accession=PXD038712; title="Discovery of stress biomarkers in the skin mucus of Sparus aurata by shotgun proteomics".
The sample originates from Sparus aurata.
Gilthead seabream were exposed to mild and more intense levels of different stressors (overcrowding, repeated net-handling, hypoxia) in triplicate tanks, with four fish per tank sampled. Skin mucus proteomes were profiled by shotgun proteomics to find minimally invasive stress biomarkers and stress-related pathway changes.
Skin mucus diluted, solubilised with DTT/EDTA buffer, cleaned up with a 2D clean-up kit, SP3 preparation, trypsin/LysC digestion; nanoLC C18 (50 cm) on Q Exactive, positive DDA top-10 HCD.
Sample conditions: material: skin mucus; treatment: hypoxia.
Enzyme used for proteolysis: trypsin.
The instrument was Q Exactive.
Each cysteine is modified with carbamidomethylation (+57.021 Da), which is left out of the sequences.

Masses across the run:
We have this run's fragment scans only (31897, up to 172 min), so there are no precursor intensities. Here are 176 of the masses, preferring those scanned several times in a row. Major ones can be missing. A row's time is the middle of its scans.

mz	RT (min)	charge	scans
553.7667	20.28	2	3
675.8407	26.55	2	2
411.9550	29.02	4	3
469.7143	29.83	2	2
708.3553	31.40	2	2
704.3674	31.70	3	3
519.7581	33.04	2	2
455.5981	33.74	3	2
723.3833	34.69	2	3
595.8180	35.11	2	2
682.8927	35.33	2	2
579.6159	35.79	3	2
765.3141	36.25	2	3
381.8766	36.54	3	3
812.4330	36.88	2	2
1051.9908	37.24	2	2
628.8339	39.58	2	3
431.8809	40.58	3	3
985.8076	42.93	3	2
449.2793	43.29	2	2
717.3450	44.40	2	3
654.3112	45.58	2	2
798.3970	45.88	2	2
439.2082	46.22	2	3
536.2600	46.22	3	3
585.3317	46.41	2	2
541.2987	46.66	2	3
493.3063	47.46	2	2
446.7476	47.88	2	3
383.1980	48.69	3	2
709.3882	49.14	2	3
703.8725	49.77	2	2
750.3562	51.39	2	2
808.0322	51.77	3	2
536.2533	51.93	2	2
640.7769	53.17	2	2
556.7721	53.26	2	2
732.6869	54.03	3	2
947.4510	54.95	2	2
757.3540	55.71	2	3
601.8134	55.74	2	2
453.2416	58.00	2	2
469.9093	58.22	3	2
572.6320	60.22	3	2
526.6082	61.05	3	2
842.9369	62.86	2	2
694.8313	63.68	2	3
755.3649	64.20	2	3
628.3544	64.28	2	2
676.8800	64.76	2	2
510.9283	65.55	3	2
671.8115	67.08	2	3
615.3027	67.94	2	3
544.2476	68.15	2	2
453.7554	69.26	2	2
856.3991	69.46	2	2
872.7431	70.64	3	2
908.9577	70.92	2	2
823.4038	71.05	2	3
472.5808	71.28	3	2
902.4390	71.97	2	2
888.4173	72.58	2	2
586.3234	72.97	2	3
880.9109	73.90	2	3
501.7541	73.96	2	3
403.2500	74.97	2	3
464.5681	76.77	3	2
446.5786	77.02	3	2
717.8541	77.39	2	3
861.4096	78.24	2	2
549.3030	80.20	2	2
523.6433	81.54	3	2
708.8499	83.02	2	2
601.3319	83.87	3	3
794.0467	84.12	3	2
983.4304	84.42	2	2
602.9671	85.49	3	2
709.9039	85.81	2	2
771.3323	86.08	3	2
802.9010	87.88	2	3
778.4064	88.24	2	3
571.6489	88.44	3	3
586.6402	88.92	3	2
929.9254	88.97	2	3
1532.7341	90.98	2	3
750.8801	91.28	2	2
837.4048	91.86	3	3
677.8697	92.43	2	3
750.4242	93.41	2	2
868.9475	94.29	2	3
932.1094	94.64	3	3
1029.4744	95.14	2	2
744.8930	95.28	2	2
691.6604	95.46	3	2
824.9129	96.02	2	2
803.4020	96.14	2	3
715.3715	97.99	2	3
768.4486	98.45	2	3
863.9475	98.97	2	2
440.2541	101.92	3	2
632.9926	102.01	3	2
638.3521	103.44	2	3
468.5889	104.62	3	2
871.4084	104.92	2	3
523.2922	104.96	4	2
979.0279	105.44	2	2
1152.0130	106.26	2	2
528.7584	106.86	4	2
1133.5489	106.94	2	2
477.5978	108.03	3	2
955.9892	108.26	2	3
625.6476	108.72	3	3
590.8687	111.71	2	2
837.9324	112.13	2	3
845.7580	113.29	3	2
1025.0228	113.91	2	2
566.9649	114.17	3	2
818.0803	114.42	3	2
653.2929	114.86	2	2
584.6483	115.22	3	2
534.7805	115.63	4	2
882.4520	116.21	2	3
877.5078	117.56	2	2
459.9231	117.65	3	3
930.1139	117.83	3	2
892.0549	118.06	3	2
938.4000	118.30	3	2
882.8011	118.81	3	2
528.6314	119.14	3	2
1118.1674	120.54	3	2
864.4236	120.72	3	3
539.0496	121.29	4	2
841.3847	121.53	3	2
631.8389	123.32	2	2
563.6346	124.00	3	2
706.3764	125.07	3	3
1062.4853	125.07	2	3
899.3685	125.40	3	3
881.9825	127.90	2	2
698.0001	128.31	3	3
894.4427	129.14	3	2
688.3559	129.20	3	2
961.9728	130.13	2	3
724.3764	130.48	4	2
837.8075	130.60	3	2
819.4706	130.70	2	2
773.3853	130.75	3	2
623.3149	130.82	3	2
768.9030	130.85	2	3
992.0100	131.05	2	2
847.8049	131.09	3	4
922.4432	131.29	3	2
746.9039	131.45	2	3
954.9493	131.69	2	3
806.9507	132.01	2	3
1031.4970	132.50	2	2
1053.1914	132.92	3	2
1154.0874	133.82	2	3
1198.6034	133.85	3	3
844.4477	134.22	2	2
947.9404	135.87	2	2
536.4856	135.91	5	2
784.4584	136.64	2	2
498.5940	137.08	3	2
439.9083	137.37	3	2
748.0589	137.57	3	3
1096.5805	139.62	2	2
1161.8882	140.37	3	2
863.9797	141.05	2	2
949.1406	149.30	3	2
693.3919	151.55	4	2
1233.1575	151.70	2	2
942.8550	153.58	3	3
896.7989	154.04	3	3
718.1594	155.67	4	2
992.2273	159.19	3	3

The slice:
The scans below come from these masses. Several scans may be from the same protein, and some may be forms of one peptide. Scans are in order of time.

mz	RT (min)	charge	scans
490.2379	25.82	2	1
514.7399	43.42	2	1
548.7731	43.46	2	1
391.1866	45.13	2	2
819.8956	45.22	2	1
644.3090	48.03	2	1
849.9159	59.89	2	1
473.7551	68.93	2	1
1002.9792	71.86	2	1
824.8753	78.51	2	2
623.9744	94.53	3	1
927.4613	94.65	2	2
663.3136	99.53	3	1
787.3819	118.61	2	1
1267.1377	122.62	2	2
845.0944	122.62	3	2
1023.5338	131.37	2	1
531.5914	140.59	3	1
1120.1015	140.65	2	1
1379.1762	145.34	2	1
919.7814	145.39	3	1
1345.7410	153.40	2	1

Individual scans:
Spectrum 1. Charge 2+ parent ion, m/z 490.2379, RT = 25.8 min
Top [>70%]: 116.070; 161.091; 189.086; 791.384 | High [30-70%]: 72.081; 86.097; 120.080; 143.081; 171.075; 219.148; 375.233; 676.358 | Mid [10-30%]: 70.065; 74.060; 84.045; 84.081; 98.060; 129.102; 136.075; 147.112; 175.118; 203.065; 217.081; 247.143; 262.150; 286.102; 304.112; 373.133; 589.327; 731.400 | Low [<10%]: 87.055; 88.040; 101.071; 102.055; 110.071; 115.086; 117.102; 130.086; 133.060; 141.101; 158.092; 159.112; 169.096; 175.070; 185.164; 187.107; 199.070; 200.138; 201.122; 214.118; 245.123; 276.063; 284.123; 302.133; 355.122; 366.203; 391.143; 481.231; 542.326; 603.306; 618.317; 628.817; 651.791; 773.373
Matched peaks: 175.12 y1 +R, 262.15 y2 +S, 375.23 y3 +L, 589.33 y5 +VD, 676.36 y6 +S, 791.38 y7 +D, 189.09 b2 +ST, 304.11 b3 +D, 391.14 b4 +S, 158.09 y1-NH3, 245.12 y2-NH3, 773.37 y7-H2O, 171.08 b2-H2O, 286.10 b3-H2O, 373.13 b4-H2O, 161.09 a2, 481.23 parent-H2O^2+, 159.11 int. SV-CO, 169.10 int. SV-H2O, 175.07 int. DS-CO, 187.11 int. SV, 199.07 int. TD-H2O, 201.12 int. LS, 203.07 int. DS, 217.08 int. TD, 284.12 int. DSV-H2O, 302.13 int. DSV, 72.08 imm V, 74.06 imm T, 86.10 imm L/I, 88.04 imm D
Proposed peptide: STDSVDLSR - confident
Protein: Keratin 99 (LOC115581206, A0A671TU92) (or a close relative)

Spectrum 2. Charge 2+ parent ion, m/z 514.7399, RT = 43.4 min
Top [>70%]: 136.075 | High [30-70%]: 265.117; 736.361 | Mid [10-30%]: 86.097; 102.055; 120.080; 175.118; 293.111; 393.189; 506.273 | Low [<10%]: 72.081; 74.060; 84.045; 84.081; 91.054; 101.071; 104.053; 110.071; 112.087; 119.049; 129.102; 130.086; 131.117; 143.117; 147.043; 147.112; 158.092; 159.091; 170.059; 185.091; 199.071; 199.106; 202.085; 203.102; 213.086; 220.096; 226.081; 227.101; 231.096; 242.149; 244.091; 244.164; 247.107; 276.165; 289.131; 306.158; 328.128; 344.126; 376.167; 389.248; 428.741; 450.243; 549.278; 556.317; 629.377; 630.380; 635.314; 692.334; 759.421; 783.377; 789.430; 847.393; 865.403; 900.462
Matched peaks: 175.12 y1 +R, 306.16 y2 +M, 393.19 y3 +S, 506.27 y4 +L, 635.31 y5 +E, 736.36 y6 +T, 865.40 y7 +E, 293.11 b2 +YE, 158.09 y1-NH3, 289.13 y2-NH3, 847.39 y7-H2O, 265.12 a2, 203.10 int. ET-CO, 213.09 int. ET-H2O, 231.10 int. ET, 74.06 imm T, 84.05 imm E-H2O, 86.10 imm L/I, 102.06 imm E, 104.05 imm M, 112.09 imm R-NH3, 136.08 imm Y
Proposed peptide: YETELSMR - confident
Protein: Keratin 99 (LOC115581206, A0A671TU92) (or a close relative)

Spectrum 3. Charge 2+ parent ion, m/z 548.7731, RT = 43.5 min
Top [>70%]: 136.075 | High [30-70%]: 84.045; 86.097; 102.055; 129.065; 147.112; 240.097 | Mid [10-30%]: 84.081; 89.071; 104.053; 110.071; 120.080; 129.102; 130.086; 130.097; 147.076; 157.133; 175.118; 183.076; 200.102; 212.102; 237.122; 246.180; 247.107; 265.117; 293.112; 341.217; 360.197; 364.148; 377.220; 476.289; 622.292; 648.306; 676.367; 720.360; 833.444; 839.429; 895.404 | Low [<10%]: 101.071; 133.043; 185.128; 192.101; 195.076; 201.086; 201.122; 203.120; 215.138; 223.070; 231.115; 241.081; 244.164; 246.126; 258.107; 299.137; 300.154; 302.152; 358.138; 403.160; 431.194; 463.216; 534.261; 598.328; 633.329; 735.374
Matched peaks: 147.11 y1 +K, 246.18 y2 +V, 377.22 y3 +M, 476.29 y4 +V, 676.37 y6 +EA, 839.43 y7 +Y, 258.11 b2 +EQ, 129.10 y1-H2O, 130.09 y1-NH3, 360.20 y3-NH3, 240.10 b2-H2O, 241.08 b2-NH3, 403.16 b3-H2O, 102.06 a1, 300.15 int. EAV, 302.15 int. AVM, 364.15 int. YEA, 431.19 int. EAVM, 463.22 int. YEAV, 84.05 imm E-H2O, 84.08 imm K-NH3, 101.07 imm Q, 104.05 imm M, 136.08 imm Y
Proposed peptide: EQYEAVMVK - confident
Protein: Keratin 99 (LOC115581206, A0A671TU92) (or a close relative)
Likely also present: YTLSVNTSGR/2 at m/z 549.28, with 175.12 y1, 265.12 b2, 534.26 y5, 633.33 y6, 720.36 y7, 833.44 y8

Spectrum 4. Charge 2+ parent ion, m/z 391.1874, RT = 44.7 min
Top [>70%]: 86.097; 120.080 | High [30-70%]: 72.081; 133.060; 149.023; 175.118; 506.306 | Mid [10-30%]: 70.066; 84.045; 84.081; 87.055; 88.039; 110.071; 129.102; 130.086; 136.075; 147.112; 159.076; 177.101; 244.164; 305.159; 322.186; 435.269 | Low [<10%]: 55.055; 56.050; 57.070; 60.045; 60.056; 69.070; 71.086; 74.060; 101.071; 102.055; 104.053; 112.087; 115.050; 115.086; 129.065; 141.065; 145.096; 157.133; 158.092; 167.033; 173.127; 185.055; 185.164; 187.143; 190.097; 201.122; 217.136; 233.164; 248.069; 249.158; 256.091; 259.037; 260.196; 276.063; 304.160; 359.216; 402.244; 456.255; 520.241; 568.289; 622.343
Matched peaks: nothing assigned
Proposed peptide: unidentified

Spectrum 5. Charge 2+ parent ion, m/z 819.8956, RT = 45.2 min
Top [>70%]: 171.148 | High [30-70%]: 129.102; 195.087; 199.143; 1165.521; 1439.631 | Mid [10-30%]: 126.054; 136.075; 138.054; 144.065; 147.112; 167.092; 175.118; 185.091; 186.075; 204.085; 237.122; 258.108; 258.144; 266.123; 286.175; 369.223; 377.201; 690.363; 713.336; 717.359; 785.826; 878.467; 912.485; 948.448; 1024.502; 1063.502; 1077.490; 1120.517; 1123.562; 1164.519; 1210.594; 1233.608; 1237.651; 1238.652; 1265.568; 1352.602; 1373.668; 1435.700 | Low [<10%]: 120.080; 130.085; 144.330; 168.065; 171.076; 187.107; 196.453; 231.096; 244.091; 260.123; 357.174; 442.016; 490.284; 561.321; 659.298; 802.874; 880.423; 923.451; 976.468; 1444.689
Matched peaks: 175.12 y1 +R, 923.45 y8, 1024.50 y9 +T, 1123.56 y10 +V, 1210.59 y11 +S, 1373.67 y12 +Y, 1444.69 y13 +A, 195.09 b2 +GH, 266.12 b3 +A, 167.09 a2, 136.08 imm Y
Proposed peptide: GHAYSVTGTAQVEYR - probable
Protein: Calpain-2 catalytic subunit (CAPN2, A0A671TE09)
Likely also present: VVSSTSEEEEALTEK/2 at m/z 819.39, with 147.11 y1, 199.14 b2, 286.18 b3, 377.20 y3, 490.28 y4, 561.32 y5, 690.36 y6, 948.45 y8, 1077.49 y9, 1164.52 y10, 1265.57 y11, 1352.60 y12, 1439.63 y13

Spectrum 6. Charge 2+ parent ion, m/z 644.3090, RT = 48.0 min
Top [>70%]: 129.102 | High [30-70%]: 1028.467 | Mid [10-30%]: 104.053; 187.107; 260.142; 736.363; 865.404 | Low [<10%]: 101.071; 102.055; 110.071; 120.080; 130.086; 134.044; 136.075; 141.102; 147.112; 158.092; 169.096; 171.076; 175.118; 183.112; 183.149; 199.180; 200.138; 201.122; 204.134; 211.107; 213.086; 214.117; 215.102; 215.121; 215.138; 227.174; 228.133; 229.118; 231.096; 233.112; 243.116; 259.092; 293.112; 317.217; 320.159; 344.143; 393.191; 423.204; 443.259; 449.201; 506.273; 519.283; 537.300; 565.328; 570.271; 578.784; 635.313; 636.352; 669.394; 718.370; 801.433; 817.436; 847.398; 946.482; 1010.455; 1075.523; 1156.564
Compared with scan 2, the neutral mass is about 259.14 Da heavier. Shared peaks include that scan's y1, y3, y4, y5, y6 and y7.
Matched peaks: 175.12 y1 +R, 393.19 y3 +SM, 506.27 y4 +L, 635.31 y5 +E, 736.36 y6 +T, 865.40 y7 +E, 1028.47 y8 +Y, 1156.56 y9 +K, 578.78 y9^2+, 260.14 b2 +MK, 423.20 b3 +Y, 158.09 y1-NH3, 847.40 y7-H2O, 1010.46 y8-H2O, 570.27 y9-NH3^2+, 243.12 b2-NH3, 183.11 int. LS-H2O, 201.12 int. LS, 213.09 int. ET-H2O, 231.10 int. ET, 293.11 int. YE, 102.06 imm E, 104.05 imm M, 136.08 imm Y
Proposed peptide: MKYETELSMR - confident
Protein: Keratin 99 (LOC115581206, A0A671TU92) (or a close relative)

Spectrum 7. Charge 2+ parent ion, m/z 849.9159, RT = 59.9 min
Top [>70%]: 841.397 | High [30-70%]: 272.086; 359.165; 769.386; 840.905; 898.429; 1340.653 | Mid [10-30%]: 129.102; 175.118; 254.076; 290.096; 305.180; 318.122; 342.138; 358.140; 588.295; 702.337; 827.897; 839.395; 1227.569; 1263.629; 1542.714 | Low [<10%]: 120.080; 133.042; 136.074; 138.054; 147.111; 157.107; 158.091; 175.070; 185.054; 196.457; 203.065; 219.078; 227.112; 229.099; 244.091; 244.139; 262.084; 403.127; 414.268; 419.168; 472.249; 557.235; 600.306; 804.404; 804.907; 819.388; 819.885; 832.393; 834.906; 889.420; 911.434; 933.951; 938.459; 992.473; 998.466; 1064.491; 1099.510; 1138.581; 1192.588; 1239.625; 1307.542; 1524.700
Matched peaks: 175.12 y1 +R, 911.43 y8, 998.47 y9 +S, 1099.51 y10 +T, 1227.57 y11 +Q, 1340.65 y12 +I, 1542.71 y14 +SD, 244.14 b2 +RS, 359.17 b3 +D, 472.25 b4 +I, 600.31 b5 +Q, 992.47 b9, 1192.59 b11 +SL, 1263.63 b12 +A, 1524.70 b14 +TC, 157.11 y1-H2O, 158.09 y1-NH3, 318.12 y2-NH3, 419.17 y3-NH3, 227.11 b2-NH3, 342.14 b3-NH3, 840.91 parent-H2O^2+, 841.40 parent-NH3^2+, 262.08 int. TC, 120.08 imm F, 133.04 imm C(cam)
Proposed peptide: RSDIQTSGFSLATCR - confident
Protein: Calpain-2 catalytic subunit (CAPN2, A0A671TE09)
Likely also present: DSSMSSSAPMEAQTTVVHNPADGTK/3 at m/z 850.05, with 147.11 y1, 203.07 b2, 290.10 b3, 305.18 y3, 588.30 y6, 702.34 y7, 839.40 y8, 938.46 y9, 1138.58 y11, 1239.63 y12

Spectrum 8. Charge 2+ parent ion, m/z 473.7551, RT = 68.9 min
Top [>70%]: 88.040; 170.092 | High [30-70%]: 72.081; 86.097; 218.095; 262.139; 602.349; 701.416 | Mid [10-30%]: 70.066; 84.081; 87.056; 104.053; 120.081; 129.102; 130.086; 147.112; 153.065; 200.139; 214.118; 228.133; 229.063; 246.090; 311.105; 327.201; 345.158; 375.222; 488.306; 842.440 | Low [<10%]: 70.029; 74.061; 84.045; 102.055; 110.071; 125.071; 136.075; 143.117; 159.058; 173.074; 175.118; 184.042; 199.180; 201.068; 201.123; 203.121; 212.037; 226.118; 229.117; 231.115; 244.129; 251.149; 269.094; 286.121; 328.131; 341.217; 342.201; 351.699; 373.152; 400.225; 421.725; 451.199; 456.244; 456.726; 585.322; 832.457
Matched peaks: 147.11 y1 +K, 262.14 y2 +D, 375.22 y3 +L, 488.31 y4 +L, 602.35 y5 +N, 701.42 y6 +V, 832.46 y7 +M, 246.09 b2 +NM, 345.16 b3 +V, 129.10 y1-H2O, 130.09 y1-NH3, 244.13 y2-H2O, 585.32 y5-NH3, 229.06 b2-NH3, 328.13 b3-NH3, 87.06 a1, 218.10 a2, 200.14 int. NL-CO, 201.12 int. LD-CO, 203.12 int. MV-CO, 214.12 int. VN, 228.13 int. NL, 229.12 int. LD, 231.12 int. MV, 327.20 int. VNL, 341.22 int. NLL, 342.20 int. LLD, 456.24 int. NLLD, 72.08 imm V, 84.08 imm K-NH3, 86.10 imm L/I, 88.04 imm D, 104.05 imm M
Proposed peptide: NMVNLLDK - confident
Protein: Calpain-2 catalytic subunit (CAPN2, A0A671TE09)

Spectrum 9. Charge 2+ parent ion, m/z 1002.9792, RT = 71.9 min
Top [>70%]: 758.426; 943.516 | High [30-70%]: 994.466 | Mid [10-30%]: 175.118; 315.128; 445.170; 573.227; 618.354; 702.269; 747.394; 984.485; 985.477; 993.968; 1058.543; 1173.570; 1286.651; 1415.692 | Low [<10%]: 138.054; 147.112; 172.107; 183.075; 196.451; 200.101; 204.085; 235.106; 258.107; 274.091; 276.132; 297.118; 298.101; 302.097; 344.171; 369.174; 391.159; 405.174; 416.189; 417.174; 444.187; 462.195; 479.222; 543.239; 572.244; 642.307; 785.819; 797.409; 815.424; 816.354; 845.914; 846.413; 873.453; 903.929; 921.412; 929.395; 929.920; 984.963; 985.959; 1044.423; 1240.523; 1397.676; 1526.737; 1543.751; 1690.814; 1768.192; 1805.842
Matched peaks: 147.11 y1 +K, 618.35 y5, 747.39 y6 +E, 943.52 y8 +PV, 1058.54 y9 +D, 1173.57 y10 +D, 1286.65 y11 +L, 1415.69 y12 +E, 1543.75 y13 +Q, 1690.81 y14 +F, 845.91 y14^2+, 1805.84 y15 +D, 200.10 b2 +QA, 315.13 b3 +D, 462.20 b4 +F, 929.92 b16^2+, 1397.68 y12-H2O, 183.08 b2-NH3, 297.12 b3-H2O, 298.10 b3-NH3, 444.19 b4-H2O, 445.17 b4-NH3, 572.24 b5-H2O, 573.23 b5-NH3, 702.27 b6-NH3, 929.40 b8-H2O, 1044.42 b9-H2O, 921.41 b16-NH3^2+, 172.11 a2, 993.97 parent-H2O^2+, 994.47 parent-NH3^2+, 258.11 int. QE, 276.13 int. FQ, 391.16 int. DFQ, 405.17 int. FQE, 846.41 y14^2+ isotope
Proposed peptide: QADFQELDDPVESRVEK - confident
Protein: Calpain-2 catalytic subunit (CAPN2, A0A671TE09)

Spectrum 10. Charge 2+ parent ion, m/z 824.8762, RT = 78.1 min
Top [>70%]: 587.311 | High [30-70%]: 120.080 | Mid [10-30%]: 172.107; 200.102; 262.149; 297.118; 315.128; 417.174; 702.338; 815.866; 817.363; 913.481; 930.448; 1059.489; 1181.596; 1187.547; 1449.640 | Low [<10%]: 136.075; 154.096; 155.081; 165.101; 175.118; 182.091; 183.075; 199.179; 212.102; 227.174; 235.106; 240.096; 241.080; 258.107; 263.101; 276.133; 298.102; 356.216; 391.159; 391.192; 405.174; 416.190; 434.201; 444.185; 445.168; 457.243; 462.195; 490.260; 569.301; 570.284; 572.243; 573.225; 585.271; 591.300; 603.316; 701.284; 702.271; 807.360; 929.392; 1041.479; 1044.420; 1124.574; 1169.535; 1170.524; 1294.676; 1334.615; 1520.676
Relative to scan 9, this peptide measures about 356.21 Da lighter. The peaks in common include that scan's b2, b3 and b4. Shifted by that mass: scan 9's y5 to 262.15 (y2 here), y6 to 391.19 (y3 here), y8 to 587.31 (y5 here), y9 to 702.34 (y6 here), y10 to 817.36 (y7 here).
Matched peaks: 175.12 y1 +R, 262.15 y2 +S, 391.19 y3 +E, 490.26 y4 +V, 587.31 y5 +P, 702.34 y6 +D, 817.36 y7 +D, 930.45 y8 +L, 1059.49 y9 +E, 1187.55 y10 +Q, 1334.62 y11 +F, 1449.64 y12 +D, 1520.68 y13 +A, 200.10 b2 +QA, 315.13 b3 +D, 462.20 b4 +F, 569.30 y5-H2O, 570.28 y5-NH3, 1041.48 y9-H2O, 1169.54 y10-H2O, 1170.52 y10-NH3, 585.27 y10-H2O^2+, 182.09 b2-H2O, 183.08 b2-NH3, 297.12 b3-H2O, 298.10 b3-NH3, 444.19 b4-H2O, 445.17 b4-NH3, 572.24 b5-H2O, 573.23 b5-NH3, 701.28 b6-H2O, 702.27 b6-NH3, 929.39 b8-H2O, 1044.42 b9-H2O, 172.11 a2, 434.20 a4, 815.87 parent-H2O^2+, 235.11 int. DF-CO, 240.10 int. QE-H2O, 258.11 int. QE, 263.10 int. DF, 276.13 int. FQ, 391.16 int. DFQ, 405.17 int. FQE, 120.08 imm F
Proposed peptide: QADFQELDDPVESR - confident
Protein: Calpain-2 catalytic subunit (CAPN2, A0A671TE09)
Likely also present: LLELGPNPNVAQQTR/2 at m/z 825.45, with 227.17 b2, 356.22 b3, 603.32 y5, 913.48 y8, 1124.57 y10, 1181.60 y11, 1294.68 y12

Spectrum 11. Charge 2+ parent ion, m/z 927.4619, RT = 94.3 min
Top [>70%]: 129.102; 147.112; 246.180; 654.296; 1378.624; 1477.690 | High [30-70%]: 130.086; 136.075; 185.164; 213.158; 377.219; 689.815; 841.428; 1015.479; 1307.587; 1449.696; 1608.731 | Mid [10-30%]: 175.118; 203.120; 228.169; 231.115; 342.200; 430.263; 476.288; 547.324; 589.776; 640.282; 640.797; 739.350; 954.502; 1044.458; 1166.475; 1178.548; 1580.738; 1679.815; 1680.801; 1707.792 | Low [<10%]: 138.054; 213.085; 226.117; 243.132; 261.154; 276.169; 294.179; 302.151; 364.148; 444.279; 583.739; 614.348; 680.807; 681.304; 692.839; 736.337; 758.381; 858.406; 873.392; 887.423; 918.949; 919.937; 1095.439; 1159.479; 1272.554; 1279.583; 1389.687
Against scan 3, this peptide measures about 757.38 Da heavier. The peaks in common include scan 3's y1, y2, y3 and y4. Moved by the same mass: that scan's b2 to 1015.48 (b8 here).
Matched peaks: 147.11 y1 +K, 246.18 y2 +V, 377.22 y3 +M, 476.29 y4 +V, 547.32 y5 +A, 213.16 b2 +VL, 342.20 b3 +E, 758.38 b6 +EMR, 887.42 b7 +E, 1015.48 b8 +Q, 1178.55 b9 +Y, 589.78 b9^2+, 1307.59 b10 +E, 654.30 b10^2+, 1378.62 b11 +A, 689.82 b11^2+, 1477.69 b12 +V, 739.35 b12^2+, 1608.73 b13 +M, 1707.79 b14 +V, 129.10 y1-H2O, 130.09 y1-NH3, 228.17 y2-H2O, 680.81 b11-H2O^2+, 681.30 b11-NH3^2+, 185.16 a2, 1279.58 a10, 1449.70 a12, 1580.74 a13, 918.95 parent-NH3^2+, 203.12 int. VM-CO, 231.12 int. VM, 243.13 int. LE, 302.15 int. AVM, 364.15 int. YEA, 136.08 imm Y
Proposed peptide: VLEEMREQYEAVMVK - confident
Protein: Keratin 99 (LOC115581206, A0A671TU92) (or a close relative)

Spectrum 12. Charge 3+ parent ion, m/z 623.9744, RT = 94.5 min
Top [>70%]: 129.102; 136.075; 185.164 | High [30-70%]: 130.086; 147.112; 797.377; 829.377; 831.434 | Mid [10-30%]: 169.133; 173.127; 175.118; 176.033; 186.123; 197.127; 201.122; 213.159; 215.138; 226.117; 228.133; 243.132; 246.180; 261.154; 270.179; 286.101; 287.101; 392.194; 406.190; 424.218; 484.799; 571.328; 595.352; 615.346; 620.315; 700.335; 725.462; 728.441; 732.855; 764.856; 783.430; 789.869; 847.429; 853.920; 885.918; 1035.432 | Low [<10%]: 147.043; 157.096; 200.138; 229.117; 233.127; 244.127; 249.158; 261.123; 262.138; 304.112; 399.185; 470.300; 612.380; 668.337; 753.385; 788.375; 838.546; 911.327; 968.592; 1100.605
Matched peaks: 147.11 y1 +K, 246.18 y2 +V, 700.34 y11^2+, 764.86 y12^2+ +E, 829.38 y13^2+ +E, 885.92 y14^2+ +L, 213.16 b2 +VL, 129.10 y1-H2O, 130.09 y1-NH3, 668.34 y11-CH4SO^2+, 732.86 y12-CH4SO^2+, 797.38 y13-CH4SO^2+, 853.92 y14-CH4SO^2+, 185.16 a2, 136.08 imm Y
Proposed peptide: VLEEMREQYEAVM[Oxidation]VK - possible; alternatively VLEEM[Oxidation]REQYEAVMVK - possible
These differ only in where the modification sits.
Protein: Keratin 99 (LOC115581206, A0A671TU92) (or a close relative)

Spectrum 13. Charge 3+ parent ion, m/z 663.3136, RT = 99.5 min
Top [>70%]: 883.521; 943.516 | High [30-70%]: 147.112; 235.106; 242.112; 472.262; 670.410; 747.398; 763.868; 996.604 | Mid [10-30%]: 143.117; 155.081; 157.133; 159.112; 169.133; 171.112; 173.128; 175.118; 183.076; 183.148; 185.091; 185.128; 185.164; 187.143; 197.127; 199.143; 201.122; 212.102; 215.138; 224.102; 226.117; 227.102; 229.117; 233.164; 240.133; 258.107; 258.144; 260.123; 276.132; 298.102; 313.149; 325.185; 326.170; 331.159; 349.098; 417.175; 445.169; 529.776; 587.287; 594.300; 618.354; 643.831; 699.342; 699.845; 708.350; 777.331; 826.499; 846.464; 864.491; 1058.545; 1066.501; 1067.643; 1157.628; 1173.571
Against scan 9, the neutral mass is about 17.02 Da lighter. Shared peaks include that scan's y1, y5, y6, y8, y9 and y10. Moved by the same mass: that scan's b2 to 183.08, b3 to 298.10, b4 to 445.17.
Matched peaks: 147.11 y1 +K, 618.35 y5, 747.40 y6 +E, 846.46 y7 +V, 943.52 y8 +P, 472.26 y8^2+, 1058.55 y9 +D, 529.78 y9^2+, 1173.57 y10 +D, 587.29 y10^2+, 643.83 y11^2+ +L, 708.35 y12^2+ +E, 183.08 b2 +[Gln->pyro-Glu]-QA, 298.10 b3 +D, 445.17 b4 +F, 258.14 y2-H2O, 699.34 y12-H2O^2+, 699.85 y12-NH3^2+, 763.87 y13-NH3^2+, 155.08 a2, 417.18 a4, 326.17 int. PVE
Proposed peptide: [Gln->pyro-Glu]-QADFQELDDPVESRVEK - confident
Protein: Calpain-2 catalytic subunit (CAPN2, A0A671TE09)

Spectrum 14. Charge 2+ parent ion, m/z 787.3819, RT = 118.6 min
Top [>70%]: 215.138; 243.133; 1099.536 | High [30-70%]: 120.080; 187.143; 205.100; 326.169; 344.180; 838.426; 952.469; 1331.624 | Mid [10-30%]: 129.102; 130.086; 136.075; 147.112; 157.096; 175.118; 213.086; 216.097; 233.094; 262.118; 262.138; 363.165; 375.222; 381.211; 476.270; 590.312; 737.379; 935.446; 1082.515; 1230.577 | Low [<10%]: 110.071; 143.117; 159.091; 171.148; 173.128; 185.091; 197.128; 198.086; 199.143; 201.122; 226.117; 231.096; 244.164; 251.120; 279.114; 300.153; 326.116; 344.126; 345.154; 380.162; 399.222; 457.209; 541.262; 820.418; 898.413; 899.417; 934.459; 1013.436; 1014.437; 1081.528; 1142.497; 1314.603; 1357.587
Matched peaks: 147.11 y1 +K, 262.14 y2 +D, 375.22 y3 +L, 476.27 y4 +T, 590.31 y5 +N, 737.38 y6 +F, 838.43 y7 +T, 952.47 y8 +N, 1099.54 y9 +F, 1230.58 y10 +M, 1331.62 y11 +T, 243.13 b2 +LE, 344.18 b3 +T, 129.10 y1-H2O, 130.09 y1-NH3, 820.42 y7-H2O, 934.46 y8-H2O, 935.45 y8-NH3, 1081.53 y9-H2O, 1082.52 y9-NH3, 541.26 y9-H2O^2+, 1314.60 y11-NH3, 326.17 b3-H2O, 457.21 b4-H2O, 215.14 a2, 198.09 int. NT-H2O, 205.10 int. TM-CO, 213.09 int. ET-H2O, 216.10 int. NT, 231.10 int. ET, 233.09 int. TM, 251.12 int. MF-CO, 262.12 int. FN, 279.11 int. MF, 345.15 int. FNT-H2O, 363.17 int. FNT, 380.16 int. TMF, 120.08 imm F
Proposed peptide: LETMFNTFNTLDK - confident
Protein: Calpain-2 catalytic subunit (CAPN2, A0A671TE09)

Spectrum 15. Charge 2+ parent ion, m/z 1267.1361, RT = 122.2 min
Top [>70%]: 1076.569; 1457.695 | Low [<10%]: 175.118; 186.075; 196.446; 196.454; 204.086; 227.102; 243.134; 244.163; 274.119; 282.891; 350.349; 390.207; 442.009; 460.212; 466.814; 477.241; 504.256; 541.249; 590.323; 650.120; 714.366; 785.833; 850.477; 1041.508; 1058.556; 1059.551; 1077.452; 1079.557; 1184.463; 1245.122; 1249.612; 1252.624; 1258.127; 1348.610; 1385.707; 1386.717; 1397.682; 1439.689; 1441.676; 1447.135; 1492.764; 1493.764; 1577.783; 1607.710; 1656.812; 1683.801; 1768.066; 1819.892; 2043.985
Matched peaks: 175.12 y1 +R, 390.21 y4 +GAS, 477.24 y5 +S, 590.32 y6 +I, 850.48 y8 +FI, 1076.57 y10 +PE, 1492.76 y14, 1819.89 y17 +PTE, 714.37 b6, 1041.51 b9 +PTE, 1457.70 b13, 1683.80 b15 +PE, 460.21 y5-NH3, 1058.56 y10-H2O, 1059.55 y10-NH3, 1439.69 b13-H2O, 1258.13 parent-H2O^2+, 227.10 int. PE, 243.13 int. EL, 274.12 int. SW, 1493.76 y14 isotope
Proposed peptide: GVSWQRPTELTSDPEFIISGASR - probable
Protein: Calpain-2 catalytic subunit (CAPN2, A0A671TE09)

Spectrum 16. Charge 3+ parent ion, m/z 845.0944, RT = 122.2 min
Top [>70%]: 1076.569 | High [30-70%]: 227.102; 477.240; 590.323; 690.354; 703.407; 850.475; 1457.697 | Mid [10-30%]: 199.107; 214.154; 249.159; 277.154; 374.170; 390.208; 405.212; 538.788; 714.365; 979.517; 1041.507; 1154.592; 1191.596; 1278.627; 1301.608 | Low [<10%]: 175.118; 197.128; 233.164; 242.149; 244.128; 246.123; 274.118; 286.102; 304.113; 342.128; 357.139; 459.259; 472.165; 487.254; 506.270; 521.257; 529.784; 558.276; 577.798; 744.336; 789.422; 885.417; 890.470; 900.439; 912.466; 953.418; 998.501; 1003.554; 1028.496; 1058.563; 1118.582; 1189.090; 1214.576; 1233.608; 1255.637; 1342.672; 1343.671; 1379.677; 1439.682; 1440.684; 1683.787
The same neutral mass as scan 15, in a different charge state and at about the same time. Shared peaks include scan 15's b13, b15, y1, y4, y5, y6, y8 and y10.
Matched peaks: 175.12 y1 +R, 390.21 y4 +GAS, 477.24 y5 +S, 590.32 y6 +I, 703.41 y7 +I, 850.48 y8 +F, 979.52 y9 +E, 1076.57 y10 +P, 538.79 y10^2+, 1191.60 y11 +D, 1278.63 y12 +S, 1379.68 y13 +T, 1189.09 y21^2+, 244.13 b3 +GVS, 714.37 b6 +WQR, 912.47 b8 +PT, 1041.51 b9 +E, 521.26 b9^2+, 1154.59 b10 +L, 577.80 b10^2+, 1255.64 b11 +T, 1342.67 b12 +S, 1457.70 b13 +D, 1683.79 b15 +PE, 1058.56 y10-H2O, 529.78 y10-H2O^2+, 1439.68 b13-H2O, 199.11 int. PT, 227.10 int. PE, 246.12 int. SW-CO, 274.12 int. SW, 286.10 int. TSD-H2O, 304.11 int. TSD, 342.13 int. DPE, 374.17 int. PEF, 487.25 int. PEFI, 558.28 int. SWQR, 1343.67 b12 isotope, 1440.68 b13-H2O isotope
Proposed peptide: GVSWQRPTELTSDPEFIISGASR - confident
Protein: Calpain-2 catalytic subunit (CAPN2, A0A671TE09)

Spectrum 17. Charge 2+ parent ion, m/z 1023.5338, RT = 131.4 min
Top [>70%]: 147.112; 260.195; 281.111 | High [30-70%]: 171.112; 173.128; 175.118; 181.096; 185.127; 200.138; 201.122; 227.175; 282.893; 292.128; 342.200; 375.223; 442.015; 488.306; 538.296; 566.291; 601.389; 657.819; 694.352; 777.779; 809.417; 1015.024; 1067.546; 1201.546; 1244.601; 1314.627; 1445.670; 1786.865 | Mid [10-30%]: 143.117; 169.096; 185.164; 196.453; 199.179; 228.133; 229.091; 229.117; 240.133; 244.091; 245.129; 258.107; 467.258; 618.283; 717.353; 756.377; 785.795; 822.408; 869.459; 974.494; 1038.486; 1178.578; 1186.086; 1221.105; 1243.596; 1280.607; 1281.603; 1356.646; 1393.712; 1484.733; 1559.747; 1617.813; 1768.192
Matched peaks: 147.11 y1 +K, 260.20 y2 +I, 375.22 y3 +D, 488.31 y4 +L, 601.39 y5 +L, 1617.81 y13, 809.42 y13^2+, 566.29 b5, 694.35 b6 +Q, 822.41 b7 +Q, 1038.49 b9 +SE, 1201.55 b10 +Y, 1314.63 b11 +L, 657.82 b11^2+, 1445.67 b12 +M, 1786.87 b15 +LLD, 169.10 b2-H2O, 538.30 a5, 1015.02 parent-NH3^2+, 342.20 int. LLD
Proposed peptide: VSIEHQQSEYLMLLDIK - confident
Protein: Keratin 99 (LOC115581206, A0A671TU92) (or a close relative)

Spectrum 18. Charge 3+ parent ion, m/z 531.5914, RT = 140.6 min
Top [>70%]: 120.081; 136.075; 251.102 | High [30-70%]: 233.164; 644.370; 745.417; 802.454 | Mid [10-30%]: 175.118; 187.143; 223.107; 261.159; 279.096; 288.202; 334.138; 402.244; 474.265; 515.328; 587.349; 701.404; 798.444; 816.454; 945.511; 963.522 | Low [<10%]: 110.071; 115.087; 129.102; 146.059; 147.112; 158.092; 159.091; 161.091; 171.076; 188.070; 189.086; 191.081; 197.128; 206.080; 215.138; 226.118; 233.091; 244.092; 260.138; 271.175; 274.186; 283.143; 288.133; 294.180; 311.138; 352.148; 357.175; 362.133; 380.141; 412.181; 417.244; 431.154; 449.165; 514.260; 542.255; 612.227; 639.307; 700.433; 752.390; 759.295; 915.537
Matched peaks: 175.12 y1 +R, 288.20 y2 +L, 417.24 y3 +E, 644.37 y5 +IN, 745.42 y6 +T, 816.45 y7 +A, 963.52 y8 +F, 279.10 b2 +DY, 380.14 b3 +T, 158.09 y1-NH3, 271.18 y2-NH3, 514.26 y4-NH3, 798.44 y7-H2O, 945.51 y8-H2O, 362.13 b3-H2O, 449.17 b4-H2O, 612.23 b5-H2O, 759.30 b6-H2O, 251.10 a2, 352.15 a3, 161.09 int. TS-CO, 171.08 int. TS-H2O, 187.14 int. TI-CO, 189.09 int. TS, 197.13 int. TI-H2O, 215.14 int. TI, 244.09 int. NE, 283.14 int. YF-CO, 311.14 int. YF, 357.18 int. INE, 120.08 imm F, 136.08 imm Y
Proposed peptide: DYTSYFATINELR - confident
Protein: Keratin 99 (LOC115581206, A0A671TU92) (or a close relative)
Likely also present: FLTWLLNR/2 at m/z 531.81, with 261.16 b2, 402.24 y3, 515.33 y4, 701.40 y5, 802.45 y6, 915.54 y7

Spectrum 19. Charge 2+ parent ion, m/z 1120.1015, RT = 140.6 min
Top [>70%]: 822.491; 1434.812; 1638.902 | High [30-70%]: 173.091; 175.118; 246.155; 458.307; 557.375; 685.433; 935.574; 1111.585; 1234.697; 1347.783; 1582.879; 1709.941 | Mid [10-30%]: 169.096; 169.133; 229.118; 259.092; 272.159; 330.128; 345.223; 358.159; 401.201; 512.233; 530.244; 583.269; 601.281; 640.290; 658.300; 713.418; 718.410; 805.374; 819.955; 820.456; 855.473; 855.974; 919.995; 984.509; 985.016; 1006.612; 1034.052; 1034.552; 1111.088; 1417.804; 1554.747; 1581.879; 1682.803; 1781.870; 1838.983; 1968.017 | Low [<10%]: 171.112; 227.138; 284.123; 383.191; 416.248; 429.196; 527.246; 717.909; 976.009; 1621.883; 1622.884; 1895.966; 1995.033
Matched peaks: 175.12 y1 +R, 246.16 y2 +A, 345.22 y3 +V, 458.31 y4 +L, 557.38 y5 +V, 685.43 y6 +Q, 822.49 y7 +H, 935.57 y8 +L, 1006.61 y9 +A, 1234.70 y11 +NN, 1347.78 y12 +L, 1434.81 y13 +S, 717.91 y13^2+, 1581.88 y14 +F, 1638.90 y15 +G, 819.96 y15^2+, 1709.94 y16 +A, 855.47 y16^2+, 1838.98 y17 +E, 920.00 y17^2+, 1968.02 y18 +E, 984.51 y18^2+, 1034.05 y19^2+ +V, 173.09 b2 +TA, 272.16 b3 +V, 401.20 b4 +E, 530.24 b5 +E, 601.28 b6 +A, 658.30 b7 +G, 805.37 b8 +F, 1554.75 b15, 1682.80 b16 +Q, 1781.87 b17 +V, 1621.88 y15-NH3, 976.01 y18-NH3^2+, 383.19 b4-H2O, 512.23 b5-H2O, 583.27 b6-H2O, 640.29 b7-H2O, 1111.09 parent-H2O^2+, 1111.59 parent-NH3^2+, 171.11 int. AV, 229.12 int. VE, 259.09 int. EE, 330.13 int. EEA, 358.16 int. VEE, 429.20 int. AVEE, 718.41 y13^2+ isotope, 820.46 y15^2+ isotope, 855.97 y16^2+ isotope, 985.02 y18^2+ isotope, 1034.55 y19^2+ isotope, 1582.88 y14 isotope, 1622.88 y15-NH3 isotope
Proposed peptide: TAVEEAGFSLNNALHQVLVAR - probable
Protein: Calpain-2 catalytic subunit (CAPN2, A0A671TE09)

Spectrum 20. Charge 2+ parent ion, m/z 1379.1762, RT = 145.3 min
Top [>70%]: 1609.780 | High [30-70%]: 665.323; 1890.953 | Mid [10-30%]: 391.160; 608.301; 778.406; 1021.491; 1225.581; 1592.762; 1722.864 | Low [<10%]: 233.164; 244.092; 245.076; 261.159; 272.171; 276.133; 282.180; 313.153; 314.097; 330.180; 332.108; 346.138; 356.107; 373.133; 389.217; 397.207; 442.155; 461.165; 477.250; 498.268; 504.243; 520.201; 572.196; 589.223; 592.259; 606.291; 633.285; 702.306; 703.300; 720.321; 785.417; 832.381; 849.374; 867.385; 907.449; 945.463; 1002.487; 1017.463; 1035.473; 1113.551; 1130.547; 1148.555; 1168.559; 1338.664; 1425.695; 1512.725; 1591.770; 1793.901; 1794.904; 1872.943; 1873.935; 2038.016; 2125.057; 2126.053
Matched peaks: 397.21 y3 +SYK, 608.30 y5 +PN, 665.32 y6 +G, 778.41 y7 +L, 907.45 y8 +E, 1021.49 y9 +N, 1168.56 y10 +F, 1225.58 y11 +G, 1338.66 y12 +L, 1425.70 y13 +S, 1512.73 y14 +S, 1609.78 y15 +P, 1722.86 y16 +L, 1793.90 y17 +A, 1890.95 y18 +P, 2038.02 y19 +F, 2125.06 y20 +S, 261.16 b2 +LF, 389.22 b3 +Q, 504.24 b4 +D, 633.29 b5 +E, 720.32 b6 +S, 867.39 b7 +F, 1035.47 b9 +PA, 1148.56 b10 +L, 1591.77 y15-H2O, 1592.76 y15-NH3, 1872.94 y18-H2O, 1873.94 y18-NH3, 702.31 b6-H2O, 849.37 b7-H2O, 1017.46 b9-H2O, 1130.55 b10-H2O, 233.16 a2, 244.09 int. QD, 245.08 int. DE, 276.13 int. FQ, 282.18 int. PAL, 314.10 int. DES-H2O, 332.11 int. DES, 373.13 int. QDE, 391.16 int. FQD, 520.20 int. FQDE, 1794.90 y17 isotope, 2126.05 y20 isotope
Proposed peptide: LFQDESFPALPSSLGFNELGPNSYK - confident
Protein: Calpain-2 catalytic subunit (CAPN2, A0A671TE09)

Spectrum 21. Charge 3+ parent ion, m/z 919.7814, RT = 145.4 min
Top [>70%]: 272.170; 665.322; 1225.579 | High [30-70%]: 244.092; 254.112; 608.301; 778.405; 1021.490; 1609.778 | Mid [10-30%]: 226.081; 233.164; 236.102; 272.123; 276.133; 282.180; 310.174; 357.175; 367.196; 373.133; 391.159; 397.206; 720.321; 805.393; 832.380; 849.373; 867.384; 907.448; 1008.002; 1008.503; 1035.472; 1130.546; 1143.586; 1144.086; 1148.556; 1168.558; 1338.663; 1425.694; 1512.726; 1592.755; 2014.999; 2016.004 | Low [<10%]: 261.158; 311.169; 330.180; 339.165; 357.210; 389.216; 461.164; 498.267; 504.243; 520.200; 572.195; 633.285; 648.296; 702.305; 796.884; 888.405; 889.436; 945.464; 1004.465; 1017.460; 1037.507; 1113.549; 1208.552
Same neutral mass as scan 20, at another charge and at about the same time. Recurring here: scan 20's y8, y9, y10, y11, y12, y13, y14 and y15.
Matched peaks: 310.17 y2 +YK, 397.21 y3 +S, 608.30 y5 +PN, 665.32 y6 +G, 778.41 y7 +L, 907.45 y8 +E, 1021.49 y9 +N, 1168.56 y10 +F, 1225.58 y11 +G, 1338.66 y12 +L, 1425.69 y13 +S, 1512.73 y14 +S, 1609.78 y15 +P, 805.39 y15^2+, 261.16 b2 +LF, 389.22 b3 +Q, 504.24 b4 +D, 633.29 b5 +E, 720.32 b6 +S, 867.38 b7 +F, 1035.47 b9 +PA, 1148.56 b10 +L, 648.30 y6-NH3, 889.44 y8-H2O, 1004.47 y9-NH3, 1208.55 y11-NH3, 1592.76 y15-NH3, 796.88 y15-NH3^2+, 702.31 b6-H2O, 849.37 b7-H2O, 1017.46 b9-H2O, 1130.55 b10-H2O, 233.16 a2, 244.09 int. QD, 254.11 int. PSS-H2O, 272.12 int. PSS, 276.13 int. FQ, 282.18 int. PAL, 339.17 int. NEL-H2O, 357.18 int. NEL, 373.13 int. QDE, 391.16 int. FQD, 520.20 int. FQDE
Proposed peptide: LFQDESFPALPSSLGFNELGPNSYK - confident
Protein: Calpain-2 catalytic subunit (CAPN2, A0A671TE09)

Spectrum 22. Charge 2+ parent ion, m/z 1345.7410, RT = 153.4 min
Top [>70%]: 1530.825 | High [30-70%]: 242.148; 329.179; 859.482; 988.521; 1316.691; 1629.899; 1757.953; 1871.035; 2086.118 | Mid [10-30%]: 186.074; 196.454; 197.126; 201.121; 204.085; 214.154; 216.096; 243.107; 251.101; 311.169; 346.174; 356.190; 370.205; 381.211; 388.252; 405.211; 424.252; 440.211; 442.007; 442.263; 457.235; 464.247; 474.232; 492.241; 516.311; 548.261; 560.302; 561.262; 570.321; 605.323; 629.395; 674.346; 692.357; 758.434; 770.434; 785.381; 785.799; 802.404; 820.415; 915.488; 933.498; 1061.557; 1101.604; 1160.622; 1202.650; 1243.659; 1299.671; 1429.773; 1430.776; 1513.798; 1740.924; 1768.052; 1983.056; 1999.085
Matched peaks: 388.25 y3 +QLK, 516.31 y4 +Q, 629.40 y5 +L, 758.43 y6 +E, 859.48 y7 +T, 988.52 y8 +E, 1101.60 y9 +L, 1202.65 y10 +T, 1316.69 y11 +N, 1429.77 y12 +I, 1530.83 y13 +T, 1629.90 y14 +V, 1757.95 y15 +Q, 1871.04 y16 +L, 1999.09 y17 +Q, 2086.12 y18 +S, 251.10 b2 +YS, 492.24 b4 +LQ, 605.32 b5 +L, 692.36 b6 +S, 820.42 b7 +Q, 933.50 b8 +L, 1061.56 b9 +Q, 1160.62 b10 +V, 1299.67 y11-NH3, 1513.80 y13-NH3, 1740.92 y15-NH3, 346.17 b3-H2O, 474.23 b4-H2O, 674.35 b6-H2O, 802.40 b7-H2O, 915.49 b8-H2O, 1243.66 b11-H2O, 464.25 a4, 201.12 int. SL, 214.15 int. LQ-CO, 216.10 int. SQ, 242.15 int. LQ, 311.17 int. SLQ-H2O, 329.18 int. SLQ, 370.21 int. QLQ, 442.26 int. SLQL, 457.24 int. QLSQ, 1430.78 y12 isotope
Proposed peptide: YSLQLSQLQVTINTLETELQQLK - probable
Protein: Keratin 99 (LOC115581206, A0A671TU92) (or a close relative)

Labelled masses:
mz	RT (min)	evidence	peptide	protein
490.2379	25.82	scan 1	STDSVDLSR	Keratin 99 (A0A671TU92) (or a close relative)
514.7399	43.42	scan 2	YETELSMR	Keratin 99 (A0A671TU92) (or a close relative)
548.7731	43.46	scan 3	EQYEAVMVK	Keratin 99 (A0A671TU92) (or a close relative)
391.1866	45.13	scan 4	unknown	-
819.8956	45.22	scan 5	GHAYSVTGTAQVEYR	CAPN2
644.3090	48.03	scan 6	MKYETELSMR	Keratin 99 (A0A671TU92) (or a close relative)
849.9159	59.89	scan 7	RSDIQTSGFSLATCR	CAPN2
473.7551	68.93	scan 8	NMVNLLDK	CAPN2
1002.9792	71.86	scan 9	QADFQELDDPVESRVEK	CAPN2
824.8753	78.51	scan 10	QADFQELDDPVESR	CAPN2
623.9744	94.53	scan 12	VLEEMREQYEAVM[Oxidation]VK (site uncertain)	Keratin 99 (A0A671TU92) (or a close relative)
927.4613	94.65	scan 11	VLEEMREQYEAVMVK	Keratin 99 (A0A671TU92) (or a close relative)
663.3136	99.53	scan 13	[Gln->pyro-Glu]-QADFQELDDPVESRVEK	CAPN2
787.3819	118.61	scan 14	LETMFNTFNTLDK	CAPN2
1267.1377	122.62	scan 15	GVSWQRPTELTSDPEFIISGASR	CAPN2
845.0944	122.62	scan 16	GVSWQRPTELTSDPEFIISGASR	CAPN2
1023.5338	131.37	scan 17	VSIEHQQSEYLMLLDIK	Keratin 99 (A0A671TU92) (or a close relative)
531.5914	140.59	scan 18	DYTSYFATINELR	Keratin 99 (A0A671TU92) (or a close relative)
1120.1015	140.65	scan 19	TAVEEAGFSLNNALHQVLVAR	CAPN2
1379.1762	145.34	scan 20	LFQDESFPALPSSLGFNELGPNSYK	CAPN2
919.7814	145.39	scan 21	LFQDESFPALPSSLGFNELGPNSYK	CAPN2
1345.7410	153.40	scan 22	YSLQLSQLQVTINTLETELQQLK	Keratin 99 (A0A671TU92) (or a close relative)

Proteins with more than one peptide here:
- Scans 1, 2, 3, 6, 11, 12, 17, 18 and 22: 8 peptides of Keratin 99 (LOC115581206, A0A671TU92). These scans cover residues 213-225, 254-263, 326-349 and 418-457 of its 524 residues.
- Scans 5, 7, 8, 9, 10, 13, 14, 15, 16, 19, 20 and 21: 9 peptides of Calpain-2 catalytic subunit (CAPN2, A0A671TE09). These scans cover residues 45-69, 72-94, 262-276, 503-519, 561-583, 626-646 and 666-678 of its 691 residues.